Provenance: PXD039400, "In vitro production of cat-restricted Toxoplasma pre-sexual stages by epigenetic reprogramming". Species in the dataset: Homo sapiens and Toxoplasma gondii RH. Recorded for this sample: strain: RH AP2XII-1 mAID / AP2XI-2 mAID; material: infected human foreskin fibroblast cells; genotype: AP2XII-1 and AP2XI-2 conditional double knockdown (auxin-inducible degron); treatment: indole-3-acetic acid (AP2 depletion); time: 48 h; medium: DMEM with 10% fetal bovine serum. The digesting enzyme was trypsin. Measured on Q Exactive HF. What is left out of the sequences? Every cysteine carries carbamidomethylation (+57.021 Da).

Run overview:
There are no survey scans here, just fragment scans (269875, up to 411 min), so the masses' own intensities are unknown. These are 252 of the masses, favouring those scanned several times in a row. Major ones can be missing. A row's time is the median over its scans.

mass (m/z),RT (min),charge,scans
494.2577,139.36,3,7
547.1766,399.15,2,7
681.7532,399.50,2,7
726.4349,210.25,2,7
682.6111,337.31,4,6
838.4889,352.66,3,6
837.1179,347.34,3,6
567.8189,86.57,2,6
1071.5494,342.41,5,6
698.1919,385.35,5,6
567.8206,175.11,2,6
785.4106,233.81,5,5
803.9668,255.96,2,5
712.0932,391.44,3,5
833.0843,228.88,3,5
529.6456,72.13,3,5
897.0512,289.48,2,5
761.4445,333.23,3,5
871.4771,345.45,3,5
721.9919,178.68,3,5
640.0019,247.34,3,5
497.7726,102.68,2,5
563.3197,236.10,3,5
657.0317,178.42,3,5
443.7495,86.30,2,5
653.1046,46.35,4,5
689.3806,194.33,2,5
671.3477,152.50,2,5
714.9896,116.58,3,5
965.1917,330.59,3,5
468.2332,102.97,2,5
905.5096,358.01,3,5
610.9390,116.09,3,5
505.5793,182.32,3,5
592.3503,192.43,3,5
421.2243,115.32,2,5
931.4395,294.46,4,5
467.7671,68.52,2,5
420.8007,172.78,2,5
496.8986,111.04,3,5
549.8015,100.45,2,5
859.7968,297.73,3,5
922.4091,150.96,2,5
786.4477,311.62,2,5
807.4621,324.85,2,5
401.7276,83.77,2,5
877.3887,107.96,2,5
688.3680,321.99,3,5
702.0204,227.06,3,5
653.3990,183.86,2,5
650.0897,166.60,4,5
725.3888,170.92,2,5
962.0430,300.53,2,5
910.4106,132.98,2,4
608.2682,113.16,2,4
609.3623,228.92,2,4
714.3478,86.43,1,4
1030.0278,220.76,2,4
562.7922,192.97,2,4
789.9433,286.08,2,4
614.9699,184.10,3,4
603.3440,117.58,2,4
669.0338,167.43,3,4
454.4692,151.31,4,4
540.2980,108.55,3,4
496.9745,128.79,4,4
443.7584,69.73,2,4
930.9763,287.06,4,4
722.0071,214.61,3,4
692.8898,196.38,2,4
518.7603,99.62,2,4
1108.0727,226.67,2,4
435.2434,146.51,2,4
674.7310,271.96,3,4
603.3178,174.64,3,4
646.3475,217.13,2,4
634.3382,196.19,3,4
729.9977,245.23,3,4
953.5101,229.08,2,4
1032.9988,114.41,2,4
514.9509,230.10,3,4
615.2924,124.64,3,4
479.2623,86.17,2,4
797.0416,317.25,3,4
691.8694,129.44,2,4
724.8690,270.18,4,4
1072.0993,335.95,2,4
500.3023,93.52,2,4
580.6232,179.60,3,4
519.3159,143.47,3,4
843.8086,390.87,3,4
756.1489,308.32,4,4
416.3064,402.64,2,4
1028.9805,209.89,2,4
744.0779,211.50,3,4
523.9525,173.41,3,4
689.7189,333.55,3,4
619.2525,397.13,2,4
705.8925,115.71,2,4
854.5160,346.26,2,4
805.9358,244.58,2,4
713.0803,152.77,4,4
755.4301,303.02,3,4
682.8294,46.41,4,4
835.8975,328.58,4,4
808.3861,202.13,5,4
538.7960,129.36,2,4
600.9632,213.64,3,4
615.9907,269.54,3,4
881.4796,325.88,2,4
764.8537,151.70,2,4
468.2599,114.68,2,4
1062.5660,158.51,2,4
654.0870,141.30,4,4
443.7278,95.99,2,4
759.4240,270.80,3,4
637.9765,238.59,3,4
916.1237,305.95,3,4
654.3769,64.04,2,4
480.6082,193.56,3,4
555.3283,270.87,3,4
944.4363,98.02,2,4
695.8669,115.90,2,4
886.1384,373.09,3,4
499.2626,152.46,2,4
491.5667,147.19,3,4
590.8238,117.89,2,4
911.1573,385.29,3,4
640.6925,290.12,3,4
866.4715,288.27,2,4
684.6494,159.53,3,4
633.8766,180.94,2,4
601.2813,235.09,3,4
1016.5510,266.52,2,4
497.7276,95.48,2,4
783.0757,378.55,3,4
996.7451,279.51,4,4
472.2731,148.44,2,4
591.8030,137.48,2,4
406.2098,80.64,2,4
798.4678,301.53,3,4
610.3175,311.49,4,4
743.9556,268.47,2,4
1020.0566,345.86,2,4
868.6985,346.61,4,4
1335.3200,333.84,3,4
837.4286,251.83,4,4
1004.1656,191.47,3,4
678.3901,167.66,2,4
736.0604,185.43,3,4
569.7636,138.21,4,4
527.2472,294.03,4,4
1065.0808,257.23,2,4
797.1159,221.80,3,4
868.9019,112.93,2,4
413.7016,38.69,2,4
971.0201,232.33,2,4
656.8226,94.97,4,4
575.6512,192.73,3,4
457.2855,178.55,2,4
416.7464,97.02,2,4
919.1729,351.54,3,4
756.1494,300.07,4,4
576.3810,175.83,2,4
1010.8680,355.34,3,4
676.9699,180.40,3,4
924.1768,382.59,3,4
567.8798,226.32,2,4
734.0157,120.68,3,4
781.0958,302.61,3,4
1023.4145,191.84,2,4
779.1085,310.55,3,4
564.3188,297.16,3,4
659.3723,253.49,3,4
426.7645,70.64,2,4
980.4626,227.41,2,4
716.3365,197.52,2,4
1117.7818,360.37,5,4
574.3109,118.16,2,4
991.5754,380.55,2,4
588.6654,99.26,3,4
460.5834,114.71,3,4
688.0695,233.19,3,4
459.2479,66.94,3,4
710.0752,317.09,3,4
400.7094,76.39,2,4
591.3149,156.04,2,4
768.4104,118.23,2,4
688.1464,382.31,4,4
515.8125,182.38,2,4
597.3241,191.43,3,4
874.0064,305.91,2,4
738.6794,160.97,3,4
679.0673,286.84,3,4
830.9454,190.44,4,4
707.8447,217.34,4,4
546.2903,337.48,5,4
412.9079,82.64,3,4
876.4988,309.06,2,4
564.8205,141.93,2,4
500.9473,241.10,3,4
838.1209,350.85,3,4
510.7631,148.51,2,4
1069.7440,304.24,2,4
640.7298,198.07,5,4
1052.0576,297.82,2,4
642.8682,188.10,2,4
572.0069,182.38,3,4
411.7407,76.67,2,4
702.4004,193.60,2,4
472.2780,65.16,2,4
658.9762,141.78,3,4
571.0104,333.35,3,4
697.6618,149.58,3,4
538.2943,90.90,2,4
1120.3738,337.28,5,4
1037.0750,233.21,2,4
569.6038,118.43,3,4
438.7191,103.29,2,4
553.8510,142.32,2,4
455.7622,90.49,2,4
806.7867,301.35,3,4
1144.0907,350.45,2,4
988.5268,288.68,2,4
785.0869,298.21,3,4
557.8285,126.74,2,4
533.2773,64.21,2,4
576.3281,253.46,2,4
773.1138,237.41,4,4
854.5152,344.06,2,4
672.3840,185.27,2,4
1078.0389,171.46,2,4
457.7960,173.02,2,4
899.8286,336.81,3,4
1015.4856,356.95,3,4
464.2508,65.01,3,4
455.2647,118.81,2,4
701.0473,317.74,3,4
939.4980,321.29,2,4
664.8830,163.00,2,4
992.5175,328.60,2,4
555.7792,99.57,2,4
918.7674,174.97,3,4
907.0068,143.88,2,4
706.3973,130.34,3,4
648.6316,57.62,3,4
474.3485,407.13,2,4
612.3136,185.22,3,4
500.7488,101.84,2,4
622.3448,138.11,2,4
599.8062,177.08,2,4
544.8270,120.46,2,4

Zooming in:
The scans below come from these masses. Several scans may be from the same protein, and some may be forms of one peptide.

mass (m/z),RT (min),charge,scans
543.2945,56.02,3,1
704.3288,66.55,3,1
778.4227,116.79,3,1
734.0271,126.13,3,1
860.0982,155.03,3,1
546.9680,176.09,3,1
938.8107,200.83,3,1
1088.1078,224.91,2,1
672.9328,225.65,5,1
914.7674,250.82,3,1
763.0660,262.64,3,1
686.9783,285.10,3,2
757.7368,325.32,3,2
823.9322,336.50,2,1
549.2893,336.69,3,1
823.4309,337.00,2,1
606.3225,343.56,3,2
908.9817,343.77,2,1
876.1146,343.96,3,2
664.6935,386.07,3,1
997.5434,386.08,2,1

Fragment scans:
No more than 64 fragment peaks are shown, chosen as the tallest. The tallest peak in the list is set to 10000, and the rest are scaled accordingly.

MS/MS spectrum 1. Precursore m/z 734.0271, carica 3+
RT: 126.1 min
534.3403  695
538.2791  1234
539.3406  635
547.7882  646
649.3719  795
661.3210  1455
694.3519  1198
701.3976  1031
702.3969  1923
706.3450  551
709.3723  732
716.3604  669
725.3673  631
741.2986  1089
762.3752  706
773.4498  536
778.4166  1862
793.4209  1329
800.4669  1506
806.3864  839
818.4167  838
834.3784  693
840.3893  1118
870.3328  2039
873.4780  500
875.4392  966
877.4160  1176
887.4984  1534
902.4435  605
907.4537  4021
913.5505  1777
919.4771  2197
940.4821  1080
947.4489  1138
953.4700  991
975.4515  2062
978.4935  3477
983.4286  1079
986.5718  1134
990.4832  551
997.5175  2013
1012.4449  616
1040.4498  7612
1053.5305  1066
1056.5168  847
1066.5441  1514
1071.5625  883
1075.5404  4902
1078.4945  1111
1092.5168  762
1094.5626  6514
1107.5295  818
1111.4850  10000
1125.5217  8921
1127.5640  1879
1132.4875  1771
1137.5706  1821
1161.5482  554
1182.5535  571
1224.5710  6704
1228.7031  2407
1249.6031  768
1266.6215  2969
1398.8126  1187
Best match: LGDRPLGEDGDPAEEDFVLR
Assignment confidence: probable, 90%
Source protein: Leucine rich repeat protein (BN1205_097430, B6K924, Toxoplasma gondii)
Peak labels: y4 = 534.34 | y5 +D = 649.37 | y6 +E = 778.42 | y7 +E = 907.45 | y8 +A = 978.49 | y9 +P = 1075.54 | y9++ = 538.28 | b9 = 953.47 | b11 +GD = 1125.52

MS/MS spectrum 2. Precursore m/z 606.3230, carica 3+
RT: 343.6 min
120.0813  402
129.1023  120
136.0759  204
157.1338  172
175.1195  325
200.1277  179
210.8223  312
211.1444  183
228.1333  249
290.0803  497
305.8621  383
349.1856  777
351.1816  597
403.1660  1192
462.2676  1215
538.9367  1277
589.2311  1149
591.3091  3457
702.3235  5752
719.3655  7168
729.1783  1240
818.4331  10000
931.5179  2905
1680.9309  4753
Best match: CELIDAIAIVQELSSR
Assignment confidence: secure, 99%
Source protein: Leucine rich repeat protein (BN1205_097430, B6K924, Toxoplasma gondii)
Peak labels: y1 +R = 175.12 | y3 +SS = 349.19 | y4 +L = 462.27 | y5 +E = 591.31 | y6 +Q = 719.37 | y7 +V = 818.43 | y8 +I = 931.52 | b2 +CE = 290.08 | b3 +L = 403.17 | b6 +IDA = 702.32 | y6-H2O++ = 351.18 | internal VQ = 228.13

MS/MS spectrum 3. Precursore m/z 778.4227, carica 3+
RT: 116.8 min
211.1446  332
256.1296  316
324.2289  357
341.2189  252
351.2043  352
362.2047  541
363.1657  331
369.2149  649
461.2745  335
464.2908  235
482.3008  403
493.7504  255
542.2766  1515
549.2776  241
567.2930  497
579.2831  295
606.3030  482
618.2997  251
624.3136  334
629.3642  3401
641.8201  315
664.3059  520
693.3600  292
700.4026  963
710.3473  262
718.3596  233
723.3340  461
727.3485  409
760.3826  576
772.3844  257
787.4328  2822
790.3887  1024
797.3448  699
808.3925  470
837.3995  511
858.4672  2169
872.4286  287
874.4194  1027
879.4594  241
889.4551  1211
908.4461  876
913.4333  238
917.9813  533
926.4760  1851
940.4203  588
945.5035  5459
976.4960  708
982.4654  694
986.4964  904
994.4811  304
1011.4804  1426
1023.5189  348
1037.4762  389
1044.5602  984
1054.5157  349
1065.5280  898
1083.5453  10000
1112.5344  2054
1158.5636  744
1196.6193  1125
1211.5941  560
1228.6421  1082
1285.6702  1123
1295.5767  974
Best match: SAPLLPGGVGAGAGPSVSASAPAVSGAK
Assignment confidence: probable, 90%
Source protein: Leucine rich repeat protein (BN1205_097430, B6K924, Toxoplasma gondii)
Peak labels: y4 = 362.20 | y5 +V = 461.27 | y7 +PA = 629.36 | y8 +A = 700.40 | y9 +S = 787.43 | y10 +A = 858.47 | y11 +S = 945.50 | y12 +V = 1044.56 | y14 +PS = 1228.64 | y15 +G = 1285.67 | y23++ = 926.48 | b3 +SAP = 256.13 | b4 +L = 369.21 | b5 +L = 482.30 | y23-NH3++ = 917.98 | b4-H2O = 351.20 | b5-H2O = 464.29 | a4 = 341.22 | internal PLL = 324.23

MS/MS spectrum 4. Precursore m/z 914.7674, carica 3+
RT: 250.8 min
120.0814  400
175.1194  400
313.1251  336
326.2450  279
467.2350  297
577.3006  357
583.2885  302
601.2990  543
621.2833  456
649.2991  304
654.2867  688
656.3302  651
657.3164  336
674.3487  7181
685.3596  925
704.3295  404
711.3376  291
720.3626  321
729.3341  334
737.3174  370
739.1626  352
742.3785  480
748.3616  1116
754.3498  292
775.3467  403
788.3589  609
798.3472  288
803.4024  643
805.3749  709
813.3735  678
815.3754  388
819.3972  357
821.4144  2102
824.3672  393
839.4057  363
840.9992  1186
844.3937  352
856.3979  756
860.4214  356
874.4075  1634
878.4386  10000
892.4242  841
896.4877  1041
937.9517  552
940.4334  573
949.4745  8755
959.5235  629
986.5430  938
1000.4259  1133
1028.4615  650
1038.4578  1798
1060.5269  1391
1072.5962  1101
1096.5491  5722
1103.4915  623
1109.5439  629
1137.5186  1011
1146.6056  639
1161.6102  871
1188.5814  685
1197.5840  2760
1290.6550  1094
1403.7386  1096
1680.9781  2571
Best match: VGPEAFFGSPAQGANDTFAGFPSLSDR
Assignment confidence: secure, 99%
Source protein: Leucine rich repeat protein (BN1205_097430, B6K924, Toxoplasma gondii)
Peak labels: y1 +R = 175.12 | y5 = 577.30 | y6 +P = 674.35 | y7 +F = 821.41 | y8 +G = 878.44 | y9 +A = 949.47 | y10 +F = 1096.55 | y11 +T = 1197.58 | b6 = 601.30 | b7 +F = 748.36 | b8 +G = 805.37 | b9 +S = 892.42 | b11 +PA = 1060.53 | b12 +Q = 1188.58 | y6-H2O = 656.33 | y6-NH3 = 657.32 | y7-H2O = 803.40 | y8-H2O = 860.42 | b6-H2O = 583.29 | b9-H2O = 874.41 | internal PEAFFG = 649.30 | F immonium = 120.08
Probable second peptide in the scan: VLLVLETTPLYLDNPK (2+), giving b3 = 326.25 | y8 = 959.52 | y10 = 1161.61 | y11 = 1290.66 | y12 = 1403.74

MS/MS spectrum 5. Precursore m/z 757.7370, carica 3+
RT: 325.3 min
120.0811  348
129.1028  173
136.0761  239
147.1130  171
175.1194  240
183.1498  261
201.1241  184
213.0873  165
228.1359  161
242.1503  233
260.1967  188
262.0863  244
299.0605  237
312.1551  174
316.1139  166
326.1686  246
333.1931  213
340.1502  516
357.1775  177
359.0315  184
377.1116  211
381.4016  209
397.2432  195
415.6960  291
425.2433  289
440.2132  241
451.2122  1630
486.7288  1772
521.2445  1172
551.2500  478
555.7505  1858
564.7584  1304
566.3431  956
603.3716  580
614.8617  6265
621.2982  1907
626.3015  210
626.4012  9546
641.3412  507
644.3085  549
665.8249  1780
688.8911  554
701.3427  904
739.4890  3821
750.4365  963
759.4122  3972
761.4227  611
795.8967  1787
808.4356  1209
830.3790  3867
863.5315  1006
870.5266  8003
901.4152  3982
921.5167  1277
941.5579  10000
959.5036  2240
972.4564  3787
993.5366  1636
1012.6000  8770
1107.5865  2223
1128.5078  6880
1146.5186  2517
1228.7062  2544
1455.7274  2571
Best match: RGPFDAGEAASSLAAMLPLLQR
Assignment confidence: secure, 99%
Source protein: Leucine rich repeat protein (BN1205_097430, B6K924, Toxoplasma gondii)
Peak labels: y1 +R = 175.12 | y5 = 626.40 | y6 +L = 739.49 | y7 +M = 870.53 | y8 +A = 941.56 | y9 +A = 1012.60 | b6 = 644.31 | b7 +G = 701.34 | b8 +E = 830.38 | b8++ = 415.70 | b9 +A = 901.42 | b9++ = 451.21 | b10 +A = 972.46 | b10++ = 486.73 | b12 +SS = 1146.52 | b14++ +LA = 665.82 | b6-H2O = 626.30 | b11-H2O++ = 521.24 | b12-H2O = 1128.51 | b12-H2O++ = 564.76 | b13-H2O++ = 621.30 | internal SL = 201.12 | internal LQ = 242.15 | F immonium = 120.08

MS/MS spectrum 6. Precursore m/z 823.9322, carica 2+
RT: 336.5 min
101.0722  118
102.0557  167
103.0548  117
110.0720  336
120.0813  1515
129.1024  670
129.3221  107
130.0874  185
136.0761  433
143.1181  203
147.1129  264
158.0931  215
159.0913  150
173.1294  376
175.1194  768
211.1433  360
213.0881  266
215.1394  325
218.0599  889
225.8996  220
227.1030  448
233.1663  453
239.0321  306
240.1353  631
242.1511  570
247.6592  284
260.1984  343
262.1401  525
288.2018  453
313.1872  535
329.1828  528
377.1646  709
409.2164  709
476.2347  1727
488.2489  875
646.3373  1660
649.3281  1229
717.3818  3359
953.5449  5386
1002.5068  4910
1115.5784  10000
Best match: GCLSLLDAVAAVVDDK isolated at M+1
Assignment confidence: secure, 99%
Source protein: Leucine rich repeat protein (BN1205_097430, B6K924, Toxoplasma gondii)
Peak labels: y1 +K = 147.11 | y2 +D = 262.14 | y3 +D = 377.16 | y4 +V = 476.23 | y6 +AV = 646.34 | y7 +A = 717.38 | y10 +DAV = 1002.51 | y11 +L = 1115.58 | b2 +GC = 218.06 | y1-H2O = 129.10 | y1-NH3 = 130.09 | internal AVA = 242.15 | internal AVAA = 313.19

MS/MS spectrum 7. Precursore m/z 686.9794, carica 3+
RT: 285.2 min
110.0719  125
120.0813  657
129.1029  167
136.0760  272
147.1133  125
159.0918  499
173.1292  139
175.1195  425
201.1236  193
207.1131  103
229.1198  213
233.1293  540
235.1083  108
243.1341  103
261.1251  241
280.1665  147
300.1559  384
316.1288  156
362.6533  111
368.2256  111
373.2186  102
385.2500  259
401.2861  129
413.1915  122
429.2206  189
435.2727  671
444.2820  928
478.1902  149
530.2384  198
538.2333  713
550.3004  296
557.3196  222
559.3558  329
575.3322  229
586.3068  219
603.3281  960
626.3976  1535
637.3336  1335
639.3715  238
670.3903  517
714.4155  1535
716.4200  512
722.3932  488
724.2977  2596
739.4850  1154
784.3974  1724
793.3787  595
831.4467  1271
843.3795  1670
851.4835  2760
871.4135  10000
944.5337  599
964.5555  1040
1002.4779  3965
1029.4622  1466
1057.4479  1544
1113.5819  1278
Best match: RHEDGEFWMSFSDFLR
Assignment confidence: secure, 99%
Source protein: Calpain-2 catalytic subunit (CAPN2, P17655, Homo sapiens)
Peak labels: y1 +R = 175.12 | y3 +FL = 435.27 | y4 +D = 550.30 | y5 +S = 637.33 | y6 +F = 784.40 | y7 +S = 871.41 | y8 +M = 1002.48 | b4 = 538.23 | b6 +GE = 724.30 | b6++ = 362.65 | b8 +FW = 1057.45 | internal SF-CO = 207.11 | internal SF = 235.11 | H immonium = 110.07 | F immonium = 120.08 | W immonium = 159.09

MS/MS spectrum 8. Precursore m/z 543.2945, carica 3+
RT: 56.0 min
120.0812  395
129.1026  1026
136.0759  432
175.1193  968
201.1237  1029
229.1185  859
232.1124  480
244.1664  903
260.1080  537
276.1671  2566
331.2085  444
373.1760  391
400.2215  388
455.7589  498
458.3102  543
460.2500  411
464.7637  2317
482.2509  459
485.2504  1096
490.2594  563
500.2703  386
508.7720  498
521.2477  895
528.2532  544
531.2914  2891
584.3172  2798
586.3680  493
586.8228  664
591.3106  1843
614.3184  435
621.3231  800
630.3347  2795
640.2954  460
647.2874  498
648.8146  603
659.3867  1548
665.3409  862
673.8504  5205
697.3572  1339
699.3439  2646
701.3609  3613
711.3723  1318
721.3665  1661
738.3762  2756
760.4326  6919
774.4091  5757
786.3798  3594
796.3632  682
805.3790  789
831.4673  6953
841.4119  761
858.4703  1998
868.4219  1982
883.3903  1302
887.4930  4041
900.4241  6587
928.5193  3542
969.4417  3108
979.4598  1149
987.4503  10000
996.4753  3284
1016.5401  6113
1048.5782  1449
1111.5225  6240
Best match: LAPSSGVEIDKAEVGR
Assignment confidence: secure, 99%
Source protein: Leucine rich repeat protein (BN1205_097430, B6K924, Toxoplasma gondii)
Peak labels: y1 +R = 175.12 | y3 +VG = 331.21 | y4 +E = 460.25 | y5 +A = 531.29 | y6 +K = 659.39 | y7 +D = 774.41 | y8 +I = 887.49 | y9 +E = 1016.54 | y9++ = 508.77 | y11++ +GV = 586.82 | y12++ +S = 630.33 | y13++ +S = 673.85 | y12-H2O++ = 621.32 | y13-NH3++ = 665.34
Probable second peptide in the scan: VSNSDVFYR (2+), giving y3 = 485.25 | y4 = 584.32 | y5 = 699.34 | y6 = 786.38 | y7 = 900.42 | y8 = 987.45

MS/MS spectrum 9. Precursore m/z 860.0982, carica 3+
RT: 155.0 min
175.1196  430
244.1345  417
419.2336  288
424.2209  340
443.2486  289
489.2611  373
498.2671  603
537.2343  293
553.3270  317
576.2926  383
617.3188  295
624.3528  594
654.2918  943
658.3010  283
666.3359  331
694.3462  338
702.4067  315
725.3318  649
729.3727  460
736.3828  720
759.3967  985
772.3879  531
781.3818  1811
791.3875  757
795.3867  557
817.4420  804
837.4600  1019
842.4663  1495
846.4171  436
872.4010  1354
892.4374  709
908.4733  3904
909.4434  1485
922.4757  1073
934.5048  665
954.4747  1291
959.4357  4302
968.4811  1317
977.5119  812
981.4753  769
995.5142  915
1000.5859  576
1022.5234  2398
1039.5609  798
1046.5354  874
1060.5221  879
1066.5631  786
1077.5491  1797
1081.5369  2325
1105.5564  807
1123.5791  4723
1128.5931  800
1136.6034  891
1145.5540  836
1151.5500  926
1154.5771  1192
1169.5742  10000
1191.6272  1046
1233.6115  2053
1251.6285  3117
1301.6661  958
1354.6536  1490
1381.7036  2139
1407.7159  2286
Best match: RPLPSTGAGASASAGGAPLSFACFAEK
Assignment confidence: probable, 90%
Source protein: Leucine rich repeat protein (BN1205_097430, B6K924, Toxoplasma gondii)
Peak labels: y5 = 654.29 | y6 +A = 725.33 | y7 +F = 872.40 | y8 +S = 959.44 | y10 +PL = 1169.57 | y13 +GGA = 1354.65 | b9 = 837.46 | b9++ = 419.23 | b11 +AS = 995.51 | b11++ = 498.27 | b12 +A = 1066.56 | y10-H2O = 1151.55 | y10-H2O++ = 576.29 | b3-H2O++ = 175.12 | b11-H2O = 977.51 | b11-H2O++ = 489.26 | b22-NH3++ = 954.47

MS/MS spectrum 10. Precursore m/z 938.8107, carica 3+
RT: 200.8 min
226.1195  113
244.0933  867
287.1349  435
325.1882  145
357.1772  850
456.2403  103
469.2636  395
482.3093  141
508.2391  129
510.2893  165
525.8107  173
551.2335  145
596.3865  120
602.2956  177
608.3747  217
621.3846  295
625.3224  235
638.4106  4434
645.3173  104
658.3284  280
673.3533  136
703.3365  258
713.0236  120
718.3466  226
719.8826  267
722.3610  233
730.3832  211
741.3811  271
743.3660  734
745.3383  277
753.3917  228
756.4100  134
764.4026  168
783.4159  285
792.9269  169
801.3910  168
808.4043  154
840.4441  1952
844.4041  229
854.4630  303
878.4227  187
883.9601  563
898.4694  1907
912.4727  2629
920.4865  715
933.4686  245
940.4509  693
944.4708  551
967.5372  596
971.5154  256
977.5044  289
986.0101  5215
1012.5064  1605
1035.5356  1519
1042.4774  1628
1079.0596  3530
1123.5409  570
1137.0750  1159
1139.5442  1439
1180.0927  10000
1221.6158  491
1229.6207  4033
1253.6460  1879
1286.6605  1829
Best match: DQLVSDSVFGSPGSGPAYLPSDPLRPR
Assignment confidence: secure, 99%
Source protein: Leucine rich repeat protein (BN1205_097430, B6K924, Toxoplasma gondii)
Peak labels: y5 = 638.41 | y8++ +PSD = 469.26 | y9++ +L = 525.81 | y13++ = 719.88 | y16++ +PGS = 840.44 | y17++ +S = 883.96 | y18++ +G = 912.47 | y19++ +F = 986.01 | y20++ +V = 1035.54 | y21++ +S = 1079.06 | y23++ +SD = 1180.09 | y24++ +V = 1229.62 | b2 +DQ = 244.09 | b3 +L = 357.18 | b4 +V = 456.24 | b7 +SDS = 745.34 | b8 +V = 844.40 | y5-NH3 = 621.38 | y8-NH3 = 920.49 | y15-NH3++ = 783.42 | y19-NH3++ = 977.50 | internal GPA = 226.12
Probable second peptide in the scan: GPLEEVLQNPAGYSLYK (2+), giving y4 = 510.29 | b6 = 625.32 | y5 = 673.35 | y8 = 898.47 | y9 = 1012.51 | y11 = 1253.65

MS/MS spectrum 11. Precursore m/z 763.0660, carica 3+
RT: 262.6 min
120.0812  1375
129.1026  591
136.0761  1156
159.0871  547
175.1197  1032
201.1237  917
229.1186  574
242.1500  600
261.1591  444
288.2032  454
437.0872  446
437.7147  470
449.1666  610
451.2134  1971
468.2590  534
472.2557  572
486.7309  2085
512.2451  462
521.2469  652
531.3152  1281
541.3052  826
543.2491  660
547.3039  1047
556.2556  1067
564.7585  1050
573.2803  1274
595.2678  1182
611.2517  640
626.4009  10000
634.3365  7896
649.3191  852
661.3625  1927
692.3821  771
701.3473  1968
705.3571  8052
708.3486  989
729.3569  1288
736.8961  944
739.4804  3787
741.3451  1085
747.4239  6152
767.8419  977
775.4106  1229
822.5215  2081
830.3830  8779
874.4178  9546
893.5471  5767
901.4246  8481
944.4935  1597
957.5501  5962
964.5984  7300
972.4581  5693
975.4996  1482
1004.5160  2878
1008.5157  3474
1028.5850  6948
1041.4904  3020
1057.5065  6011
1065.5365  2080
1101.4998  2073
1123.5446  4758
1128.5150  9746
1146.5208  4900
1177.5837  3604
Against scan 5, this peptide measures about 15.99 Da heavier. Shared peaks include that scan's b9, b9++, b10, b10++, b12, y1, y5 and y6. Shifted by that mass: scan 5's y8 to 957.55.
Best match: RGPFDAGEAASSLAAM(+15.99)LPLLQR
Assignment confidence: secure, 99%
Source protein: Leucine rich repeat protein (BN1205_097430, B6K924, Toxoplasma gondii)
Peak labels: y1 +R = 175.12 | y5 = 626.40 | y6 +L = 739.48 | y8 +AM(+15.99) = 957.55 | b5 = 573.28 | b8 +AGE = 830.38 | b9 +A = 901.42 | b9++ = 451.21 | b10 +A = 972.46 | b10++ = 486.73 | b12 +SS = 1146.52 | y7-CH4SO = 822.52 | y9-CH4SO = 964.60 | b5-NH3 = 556.26 | b11-H2O++ = 521.25 | b12-H2O = 1128.52 | b12-H2O++ = 564.76 | internal SL = 201.12 | internal LQ = 242.15 | F immonium = 120.08

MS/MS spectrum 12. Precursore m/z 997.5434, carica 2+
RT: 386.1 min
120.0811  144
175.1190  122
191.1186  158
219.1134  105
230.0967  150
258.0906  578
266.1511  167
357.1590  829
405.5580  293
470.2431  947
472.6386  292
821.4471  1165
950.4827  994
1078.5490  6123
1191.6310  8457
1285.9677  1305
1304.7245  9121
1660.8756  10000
Best match: AFLPCVLLQEFSLAVER isolated at M+2
Assignment confidence: secure, 99%
Source protein: Leucine rich repeat protein (BN1205_097430, B6K924, Toxoplasma gondii)
Peak labels: y1 +R = 175.12 | y7 = 821.45 | y8 +E = 950.48 | y9 +Q = 1078.55 | y10 +L = 1191.63 | y11 +L = 1304.72 | y14 +PCV = 1660.88 | b2 +AF = 219.11 | a2 = 191.12 | internal PC-CO = 230.10 | internal PC = 258.09 | internal PCV = 357.16 | internal LPCV = 470.24 | F immonium = 120.08

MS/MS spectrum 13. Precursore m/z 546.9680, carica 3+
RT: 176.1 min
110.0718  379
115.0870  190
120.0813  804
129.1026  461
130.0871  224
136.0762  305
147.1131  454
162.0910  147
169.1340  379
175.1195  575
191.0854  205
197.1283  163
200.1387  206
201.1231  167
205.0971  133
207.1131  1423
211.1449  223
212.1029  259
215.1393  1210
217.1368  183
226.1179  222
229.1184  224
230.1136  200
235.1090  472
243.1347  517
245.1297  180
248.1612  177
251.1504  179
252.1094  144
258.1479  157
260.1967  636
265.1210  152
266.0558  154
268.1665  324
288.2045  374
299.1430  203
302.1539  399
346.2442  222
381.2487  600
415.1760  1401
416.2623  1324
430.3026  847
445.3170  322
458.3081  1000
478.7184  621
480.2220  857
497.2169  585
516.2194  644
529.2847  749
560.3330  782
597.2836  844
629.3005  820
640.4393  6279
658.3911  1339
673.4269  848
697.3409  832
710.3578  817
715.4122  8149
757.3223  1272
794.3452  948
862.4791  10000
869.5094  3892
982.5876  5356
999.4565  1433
Best match: LEYNHINDPLGLLK
Assignment confidence: secure, 99%
Source protein: Leucine rich repeat protein (BN1205_097430, B6K924, Toxoplasma gondii)
Peak labels: y1 +K = 147.11 | y2 +L = 260.20 | y4 +GL = 430.30 | y6 +PL = 640.44 | y8 +ND = 869.51 | y9 +I = 982.59 | y10++ +H = 560.33 | b2 +LE = 243.13 | b8 = 999.46 | y1-H2O = 129.10 | y1-NH3 = 130.09 | a2 = 215.14 | internal PLG = 268.17 | internal PLGL = 381.25 | internal YNH = 415.18 | internal HIND = 480.22 | H immonium = 110.07 | Y immonium = 136.08

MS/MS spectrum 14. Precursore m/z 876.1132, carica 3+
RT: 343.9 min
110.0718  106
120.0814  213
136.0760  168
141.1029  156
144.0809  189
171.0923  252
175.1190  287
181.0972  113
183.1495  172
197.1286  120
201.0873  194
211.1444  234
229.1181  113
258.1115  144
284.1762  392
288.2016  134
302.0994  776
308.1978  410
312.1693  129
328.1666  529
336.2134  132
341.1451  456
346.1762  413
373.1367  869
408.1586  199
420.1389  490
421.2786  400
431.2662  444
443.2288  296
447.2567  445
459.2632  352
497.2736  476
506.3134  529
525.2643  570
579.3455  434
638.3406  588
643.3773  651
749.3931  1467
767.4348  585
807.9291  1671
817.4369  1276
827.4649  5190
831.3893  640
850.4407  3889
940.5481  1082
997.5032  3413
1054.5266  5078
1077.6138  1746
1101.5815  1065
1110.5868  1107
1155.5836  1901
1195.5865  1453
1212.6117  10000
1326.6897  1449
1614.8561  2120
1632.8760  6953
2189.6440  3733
Best match: DGEAYPTFLPPLIGTGFTNEAFLR
Assignment confidence: secure, 99%
Source protein: Leucine rich repeat protein (BN1205_097430, B6K924, Toxoplasma gondii)
Peak labels: y1 +R = 175.12 | y2 +L = 288.20 | y4 +AF = 506.31 | y6 +NE = 749.39 | y7 +T = 850.44 | y8 +F = 997.50 | y9 +G = 1054.53 | y10 +T = 1155.58 | y11 +G = 1212.61 | y15 = 1632.88 | b3 +DGE = 302.10 | b4 +A = 373.14 | y11-NH3 = 1195.59 | y15-H2O = 1614.86 | y15-H2O++ = 807.93 | internal LP-CO = 183.15 | internal EA = 201.09 | internal LP = 211.14 | internal LPP = 308.20 | internal PTF-H2O = 328.17 | internal PTF = 346.18 | internal LPPL = 421.28 | internal PTFL = 459.26 | F immonium = 120.08 | Y immonium = 136.08

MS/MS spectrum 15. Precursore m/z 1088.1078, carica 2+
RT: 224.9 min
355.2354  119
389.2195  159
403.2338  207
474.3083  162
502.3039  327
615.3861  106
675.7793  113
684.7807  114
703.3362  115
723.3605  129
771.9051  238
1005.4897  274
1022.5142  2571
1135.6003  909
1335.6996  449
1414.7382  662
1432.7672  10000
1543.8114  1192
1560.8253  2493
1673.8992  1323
Best match: VLAAFIQPSLLPTTSSSSSLR
Assignment confidence: probable, 90%
Source protein: Leucine rich repeat protein (BN1205_097430, B6K924, Toxoplasma gondii)
Peak labels: y7 = 723.36 | y10 +PTT = 1022.51 | y11 +L = 1135.60 | y13 +SL = 1335.70 | y14 +P = 1432.77 | y15 +Q = 1560.83 | y16 +I = 1673.90 | b4 = 355.24 | b5 +F = 502.30 | b6 +I = 615.39 | y10-NH3 = 1005.49 | y14-H2O = 1414.74 | y15-NH3 = 1543.81 | y15-H2O++ = 771.91 | a5 = 474.31 | internal FIQ = 389.22 | internal LAAF = 403.23

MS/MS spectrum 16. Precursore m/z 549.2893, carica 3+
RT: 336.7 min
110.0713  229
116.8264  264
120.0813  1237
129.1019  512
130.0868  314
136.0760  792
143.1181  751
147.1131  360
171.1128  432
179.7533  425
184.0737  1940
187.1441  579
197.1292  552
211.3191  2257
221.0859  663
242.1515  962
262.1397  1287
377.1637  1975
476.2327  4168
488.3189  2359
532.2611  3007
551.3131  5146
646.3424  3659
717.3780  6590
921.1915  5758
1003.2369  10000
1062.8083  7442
Best match: GCLSLLDAVAAVVDDK
Assignment confidence: probable, 90%
Source protein: Leucine rich repeat protein (BN1205_097430, B6K924, Toxoplasma gondii)
Peak labels: y1 +K = 147.11 | y2 +D = 262.14 | y3 +D = 377.16 | y4 +V = 476.23 | y6 +AV = 646.34 | y7 +A = 717.38 | y1-H2O = 129.10 | y1-NH3 = 130.09 | internal AVA = 242.15

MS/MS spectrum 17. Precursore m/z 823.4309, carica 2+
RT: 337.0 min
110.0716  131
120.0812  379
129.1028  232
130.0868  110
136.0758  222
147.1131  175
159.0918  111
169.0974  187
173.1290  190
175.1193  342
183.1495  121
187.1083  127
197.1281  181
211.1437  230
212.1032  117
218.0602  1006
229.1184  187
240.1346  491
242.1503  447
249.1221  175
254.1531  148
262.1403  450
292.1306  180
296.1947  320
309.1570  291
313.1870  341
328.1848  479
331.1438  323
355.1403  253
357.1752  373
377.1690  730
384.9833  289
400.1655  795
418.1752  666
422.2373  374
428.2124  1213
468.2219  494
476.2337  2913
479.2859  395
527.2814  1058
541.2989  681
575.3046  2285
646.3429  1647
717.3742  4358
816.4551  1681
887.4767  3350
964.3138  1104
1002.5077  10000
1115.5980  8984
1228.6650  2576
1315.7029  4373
Same neutral mass as scan 16, at another charge and at about the same time. The peaks in common include that scan's y1, y2, y3, y4, y6 and y7.
Best match: GCLSLLDAVAAVVDDK
Assignment confidence: secure, 99%
Source protein: Leucine rich repeat protein (BN1205_097430, B6K924, Toxoplasma gondii)
Peak labels: y1 +K = 147.11 | y2 +D = 262.14 | y3 +D = 377.17 | y4 +V = 476.23 | y5 +V = 575.30 | y6 +A = 646.34 | y7 +A = 717.37 | y8 +V = 816.46 | y9 +A = 887.48 | y10 +D = 1002.51 | y11 +L = 1115.60 | y12 +L = 1228.67 | y13 +S = 1315.70 | b2 +GC = 218.06 | b3 +L = 331.14 | b4 +S = 418.18 | y1-H2O = 129.10 | y1-NH3 = 130.09 | b4-H2O = 400.17 | internal LD = 229.12 | internal AVA = 242.15 | internal AVAA = 313.19 | internal DAVA = 357.18

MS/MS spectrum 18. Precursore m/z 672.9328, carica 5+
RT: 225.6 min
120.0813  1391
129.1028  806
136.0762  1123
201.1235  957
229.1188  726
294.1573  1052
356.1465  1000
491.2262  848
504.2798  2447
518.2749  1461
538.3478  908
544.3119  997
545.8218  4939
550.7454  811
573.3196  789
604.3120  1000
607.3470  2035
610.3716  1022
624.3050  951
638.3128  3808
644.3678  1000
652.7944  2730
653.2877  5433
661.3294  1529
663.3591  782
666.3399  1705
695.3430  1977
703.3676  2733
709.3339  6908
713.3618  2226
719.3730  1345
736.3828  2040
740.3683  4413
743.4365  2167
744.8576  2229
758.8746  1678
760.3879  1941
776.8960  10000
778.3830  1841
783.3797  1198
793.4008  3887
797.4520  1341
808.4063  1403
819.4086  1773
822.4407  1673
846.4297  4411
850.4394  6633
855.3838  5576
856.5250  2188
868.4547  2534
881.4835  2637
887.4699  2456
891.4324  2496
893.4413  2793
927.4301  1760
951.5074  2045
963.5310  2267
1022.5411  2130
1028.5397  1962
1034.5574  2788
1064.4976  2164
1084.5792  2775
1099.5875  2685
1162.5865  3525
Best match: KMGEDMHTIGFGIYEVPEELSGQTNIHLSK
Assignment confidence: uncertain, 60%
Source protein: Calpain-2 catalytic subunit (CAPN2, P17655, Homo sapiens), if the peptide is right
Peak labels: y10 = 1084.58 | y14++ = 776.90 | y14+++ = 518.27 | b10++ = 550.75 | b12++ +FG = 652.79 | b13++ +I = 709.33 | b15++ +YE = 855.38 | y1-H2O = 129.10 | y13-H2O++ = 719.37 | internal PEE = 356.15 | F immonium = 120.08 | Y immonium = 136.08

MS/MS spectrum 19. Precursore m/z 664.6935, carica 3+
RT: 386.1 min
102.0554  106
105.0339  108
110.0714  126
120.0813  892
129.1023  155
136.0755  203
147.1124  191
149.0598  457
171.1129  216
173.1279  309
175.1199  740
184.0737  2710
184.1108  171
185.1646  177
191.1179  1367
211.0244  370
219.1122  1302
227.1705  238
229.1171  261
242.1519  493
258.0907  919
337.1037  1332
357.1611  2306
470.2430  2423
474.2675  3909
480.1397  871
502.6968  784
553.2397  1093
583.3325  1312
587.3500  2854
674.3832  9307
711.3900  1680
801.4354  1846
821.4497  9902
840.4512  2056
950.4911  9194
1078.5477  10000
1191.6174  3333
Best match: AFLPCVLLQEFSLAVER
Assignment confidence: secure, 99%
Source protein: Leucine rich repeat protein (BN1205_097430, B6K924, Toxoplasma gondii)
Peak labels: y1 +R = 175.12 | y4 +AVE = 474.27 | y5 +L = 587.35 | y6 +S = 674.38 | y7 +F = 821.45 | y8 +E = 950.49 | y9 +Q = 1078.55 | y10 +L = 1191.62 | b2 +AF = 219.11 | b7 = 801.44 | a2 = 191.12 | internal AV = 171.11 | internal VE = 229.12 | internal PC = 258.09 | internal PCV = 357.16 | internal LPCV = 470.24 | E immonium = 102.06 | F immonium = 120.08

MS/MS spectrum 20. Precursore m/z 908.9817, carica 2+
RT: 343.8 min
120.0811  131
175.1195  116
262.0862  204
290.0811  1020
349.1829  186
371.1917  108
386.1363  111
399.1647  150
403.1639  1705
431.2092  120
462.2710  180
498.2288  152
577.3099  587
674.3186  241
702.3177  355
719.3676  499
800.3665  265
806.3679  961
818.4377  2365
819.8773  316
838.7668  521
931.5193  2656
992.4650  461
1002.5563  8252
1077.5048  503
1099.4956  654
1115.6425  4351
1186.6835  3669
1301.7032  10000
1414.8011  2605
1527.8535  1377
Same neutral mass as scan 2, at another charge and at about the same time. The peaks in common include that scan's b3, b6, y1, y3, y4, y6, y7 and y8.
Best match: CELIDAIAIVQELSSR
Assignment confidence: secure, 99%
Source protein: Leucine rich repeat protein (BN1205_097430, B6K924, Toxoplasma gondii)
Peak labels: y1 +R = 175.12 | y3 +SS = 349.18 | y4 +L = 462.27 | y6 +QE = 719.37 | y7 +V = 818.44 | y8 +I = 931.52 | y9 +A = 1002.56 | y10 +I = 1115.64 | y11 +A = 1186.68 | y12 +D = 1301.70 | y13 +I = 1414.80 | y14 +L = 1527.85 | b2 +CE = 290.08 | b3 +L = 403.16 | b6 +IDA = 702.32 | a2 = 262.09 | a6 = 674.32 | internal QEL = 371.19

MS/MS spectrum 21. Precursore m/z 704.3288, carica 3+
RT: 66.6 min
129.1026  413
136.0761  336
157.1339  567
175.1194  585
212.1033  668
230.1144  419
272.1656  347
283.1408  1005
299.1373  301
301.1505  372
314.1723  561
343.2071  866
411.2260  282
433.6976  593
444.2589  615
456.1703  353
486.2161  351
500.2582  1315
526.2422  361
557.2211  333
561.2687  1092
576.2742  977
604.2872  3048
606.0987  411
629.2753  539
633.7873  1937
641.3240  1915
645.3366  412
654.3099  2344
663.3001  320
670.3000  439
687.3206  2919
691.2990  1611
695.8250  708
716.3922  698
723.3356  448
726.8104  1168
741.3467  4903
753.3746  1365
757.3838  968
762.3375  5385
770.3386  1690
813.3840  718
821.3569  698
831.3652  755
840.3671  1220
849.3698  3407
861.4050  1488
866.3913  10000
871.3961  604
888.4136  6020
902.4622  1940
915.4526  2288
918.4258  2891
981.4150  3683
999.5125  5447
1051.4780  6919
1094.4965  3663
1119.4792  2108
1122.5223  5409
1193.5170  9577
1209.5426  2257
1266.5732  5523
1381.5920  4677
Best match: AASALGTSADGSAYFHCTPAR
Assignment confidence: secure, 99%
Source protein: Leucine rich repeat protein (BN1205_097430, B6K924, Toxoplasma gondii)
Peak labels: y1 +R = 175.12 | y3 +PA = 343.21 | y4 +T = 444.26 | y5 +C = 604.29 | y6 +H = 741.35 | y7 +F = 888.41 | y8 +Y = 1051.48 | y8++ = 526.24 | y9 +A = 1122.52 | y10 +S = 1209.54 | y11 +G = 1266.57 | y11++ = 633.79 | y12 +D = 1381.59 | y12++ = 691.30 | y13++ +A = 726.81 | y14++ +S = 770.34 | y16++ +GT = 849.37 | b3 +AAS = 230.11 | b4 +A = 301.15 | y6-H2O = 723.34 | y7-NH3 = 871.40 | y16-H2O++ = 840.37 | b3-H2O = 212.10 | b4-H2O = 283.14 | b8-H2O = 641.32 | Y immonium = 136.08

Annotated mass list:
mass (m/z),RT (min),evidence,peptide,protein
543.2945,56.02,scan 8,LAPSSGVEIDKAEVGR,Leucine rich repeat protein (B6K924)
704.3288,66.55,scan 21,AASALGTSADGSAYFHCTPAR,Leucine rich repeat protein (B6K924)
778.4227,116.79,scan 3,SAPLLPGGVGAGAGPSVSASAPAVSGAK,Leucine rich repeat protein (B6K924)
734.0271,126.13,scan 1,LGDRPLGEDGDPAEEDFVLR,Leucine rich repeat protein (B6K924)
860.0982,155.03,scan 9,RPLPSTGAGASASAGGAPLSFACFAEK,Leucine rich repeat protein (B6K924)
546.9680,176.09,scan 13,LEYNHINDPLGLLK,Leucine rich repeat protein (B6K924)
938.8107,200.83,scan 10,DQLVSDSVFGSPGSGPAYLPSDPLRPR,Leucine rich repeat protein (B6K924)
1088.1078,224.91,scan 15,VLAAFIQPSLLPTTSSSSSLR,Leucine rich repeat protein (B6K924)
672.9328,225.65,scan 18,KMGEDMHTIGFGIYEVPEELSGQTNIHLSK (uncertain),"CAPN2, if the peptide is right"
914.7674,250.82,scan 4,VGPEAFFGSPAQGANDTFAGFPSLSDR,Leucine rich repeat protein (B6K924)
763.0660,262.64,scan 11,RGPFDAGEAASSLAAM(+15.99)LPLLQR,Leucine rich repeat protein (B6K924)
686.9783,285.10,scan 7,RHEDGEFWMSFSDFLR,CAPN2
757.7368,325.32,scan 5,RGPFDAGEAASSLAAMLPLLQR,Leucine rich repeat protein (B6K924)
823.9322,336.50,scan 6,GCLSLLDAVAAVVDDK isolated at M+1,Leucine rich repeat protein (B6K924)
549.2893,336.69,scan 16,GCLSLLDAVAAVVDDK,Leucine rich repeat protein (B6K924)
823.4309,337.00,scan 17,GCLSLLDAVAAVVDDK,Leucine rich repeat protein (B6K924)
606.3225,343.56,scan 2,CELIDAIAIVQELSSR,Leucine rich repeat protein (B6K924)
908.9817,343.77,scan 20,CELIDAIAIVQELSSR,Leucine rich repeat protein (B6K924)
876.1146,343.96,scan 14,DGEAYPTFLPPLIGTGFTNEAFLR,Leucine rich repeat protein (B6K924)
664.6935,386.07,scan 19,AFLPCVLLQEFSLAVER,Leucine rich repeat protein (B6K924)
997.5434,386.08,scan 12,AFLPCVLLQEFSLAVER isolated at M+2,Leucine rich repeat protein (B6K924)

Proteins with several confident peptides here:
- Scans 1, 2, 3, 4, 5, 6, 8, 9, 10, 11, 12, 13, 14, 15, 16, 17, 19, 20 and 21: 14 peptides of Leucine rich repeat protein (BN1205_097430, B6K924, Toxoplasma gondii). These scans cover residues 94-121, 204-224, 255-270, 292-305, 315-341, 351-371, 637-652, 945-961, 1017-1043, 1102-1125, 1132-1158, 1307-1328, 1332-1351 and 1391-1406 of its 1687 residues.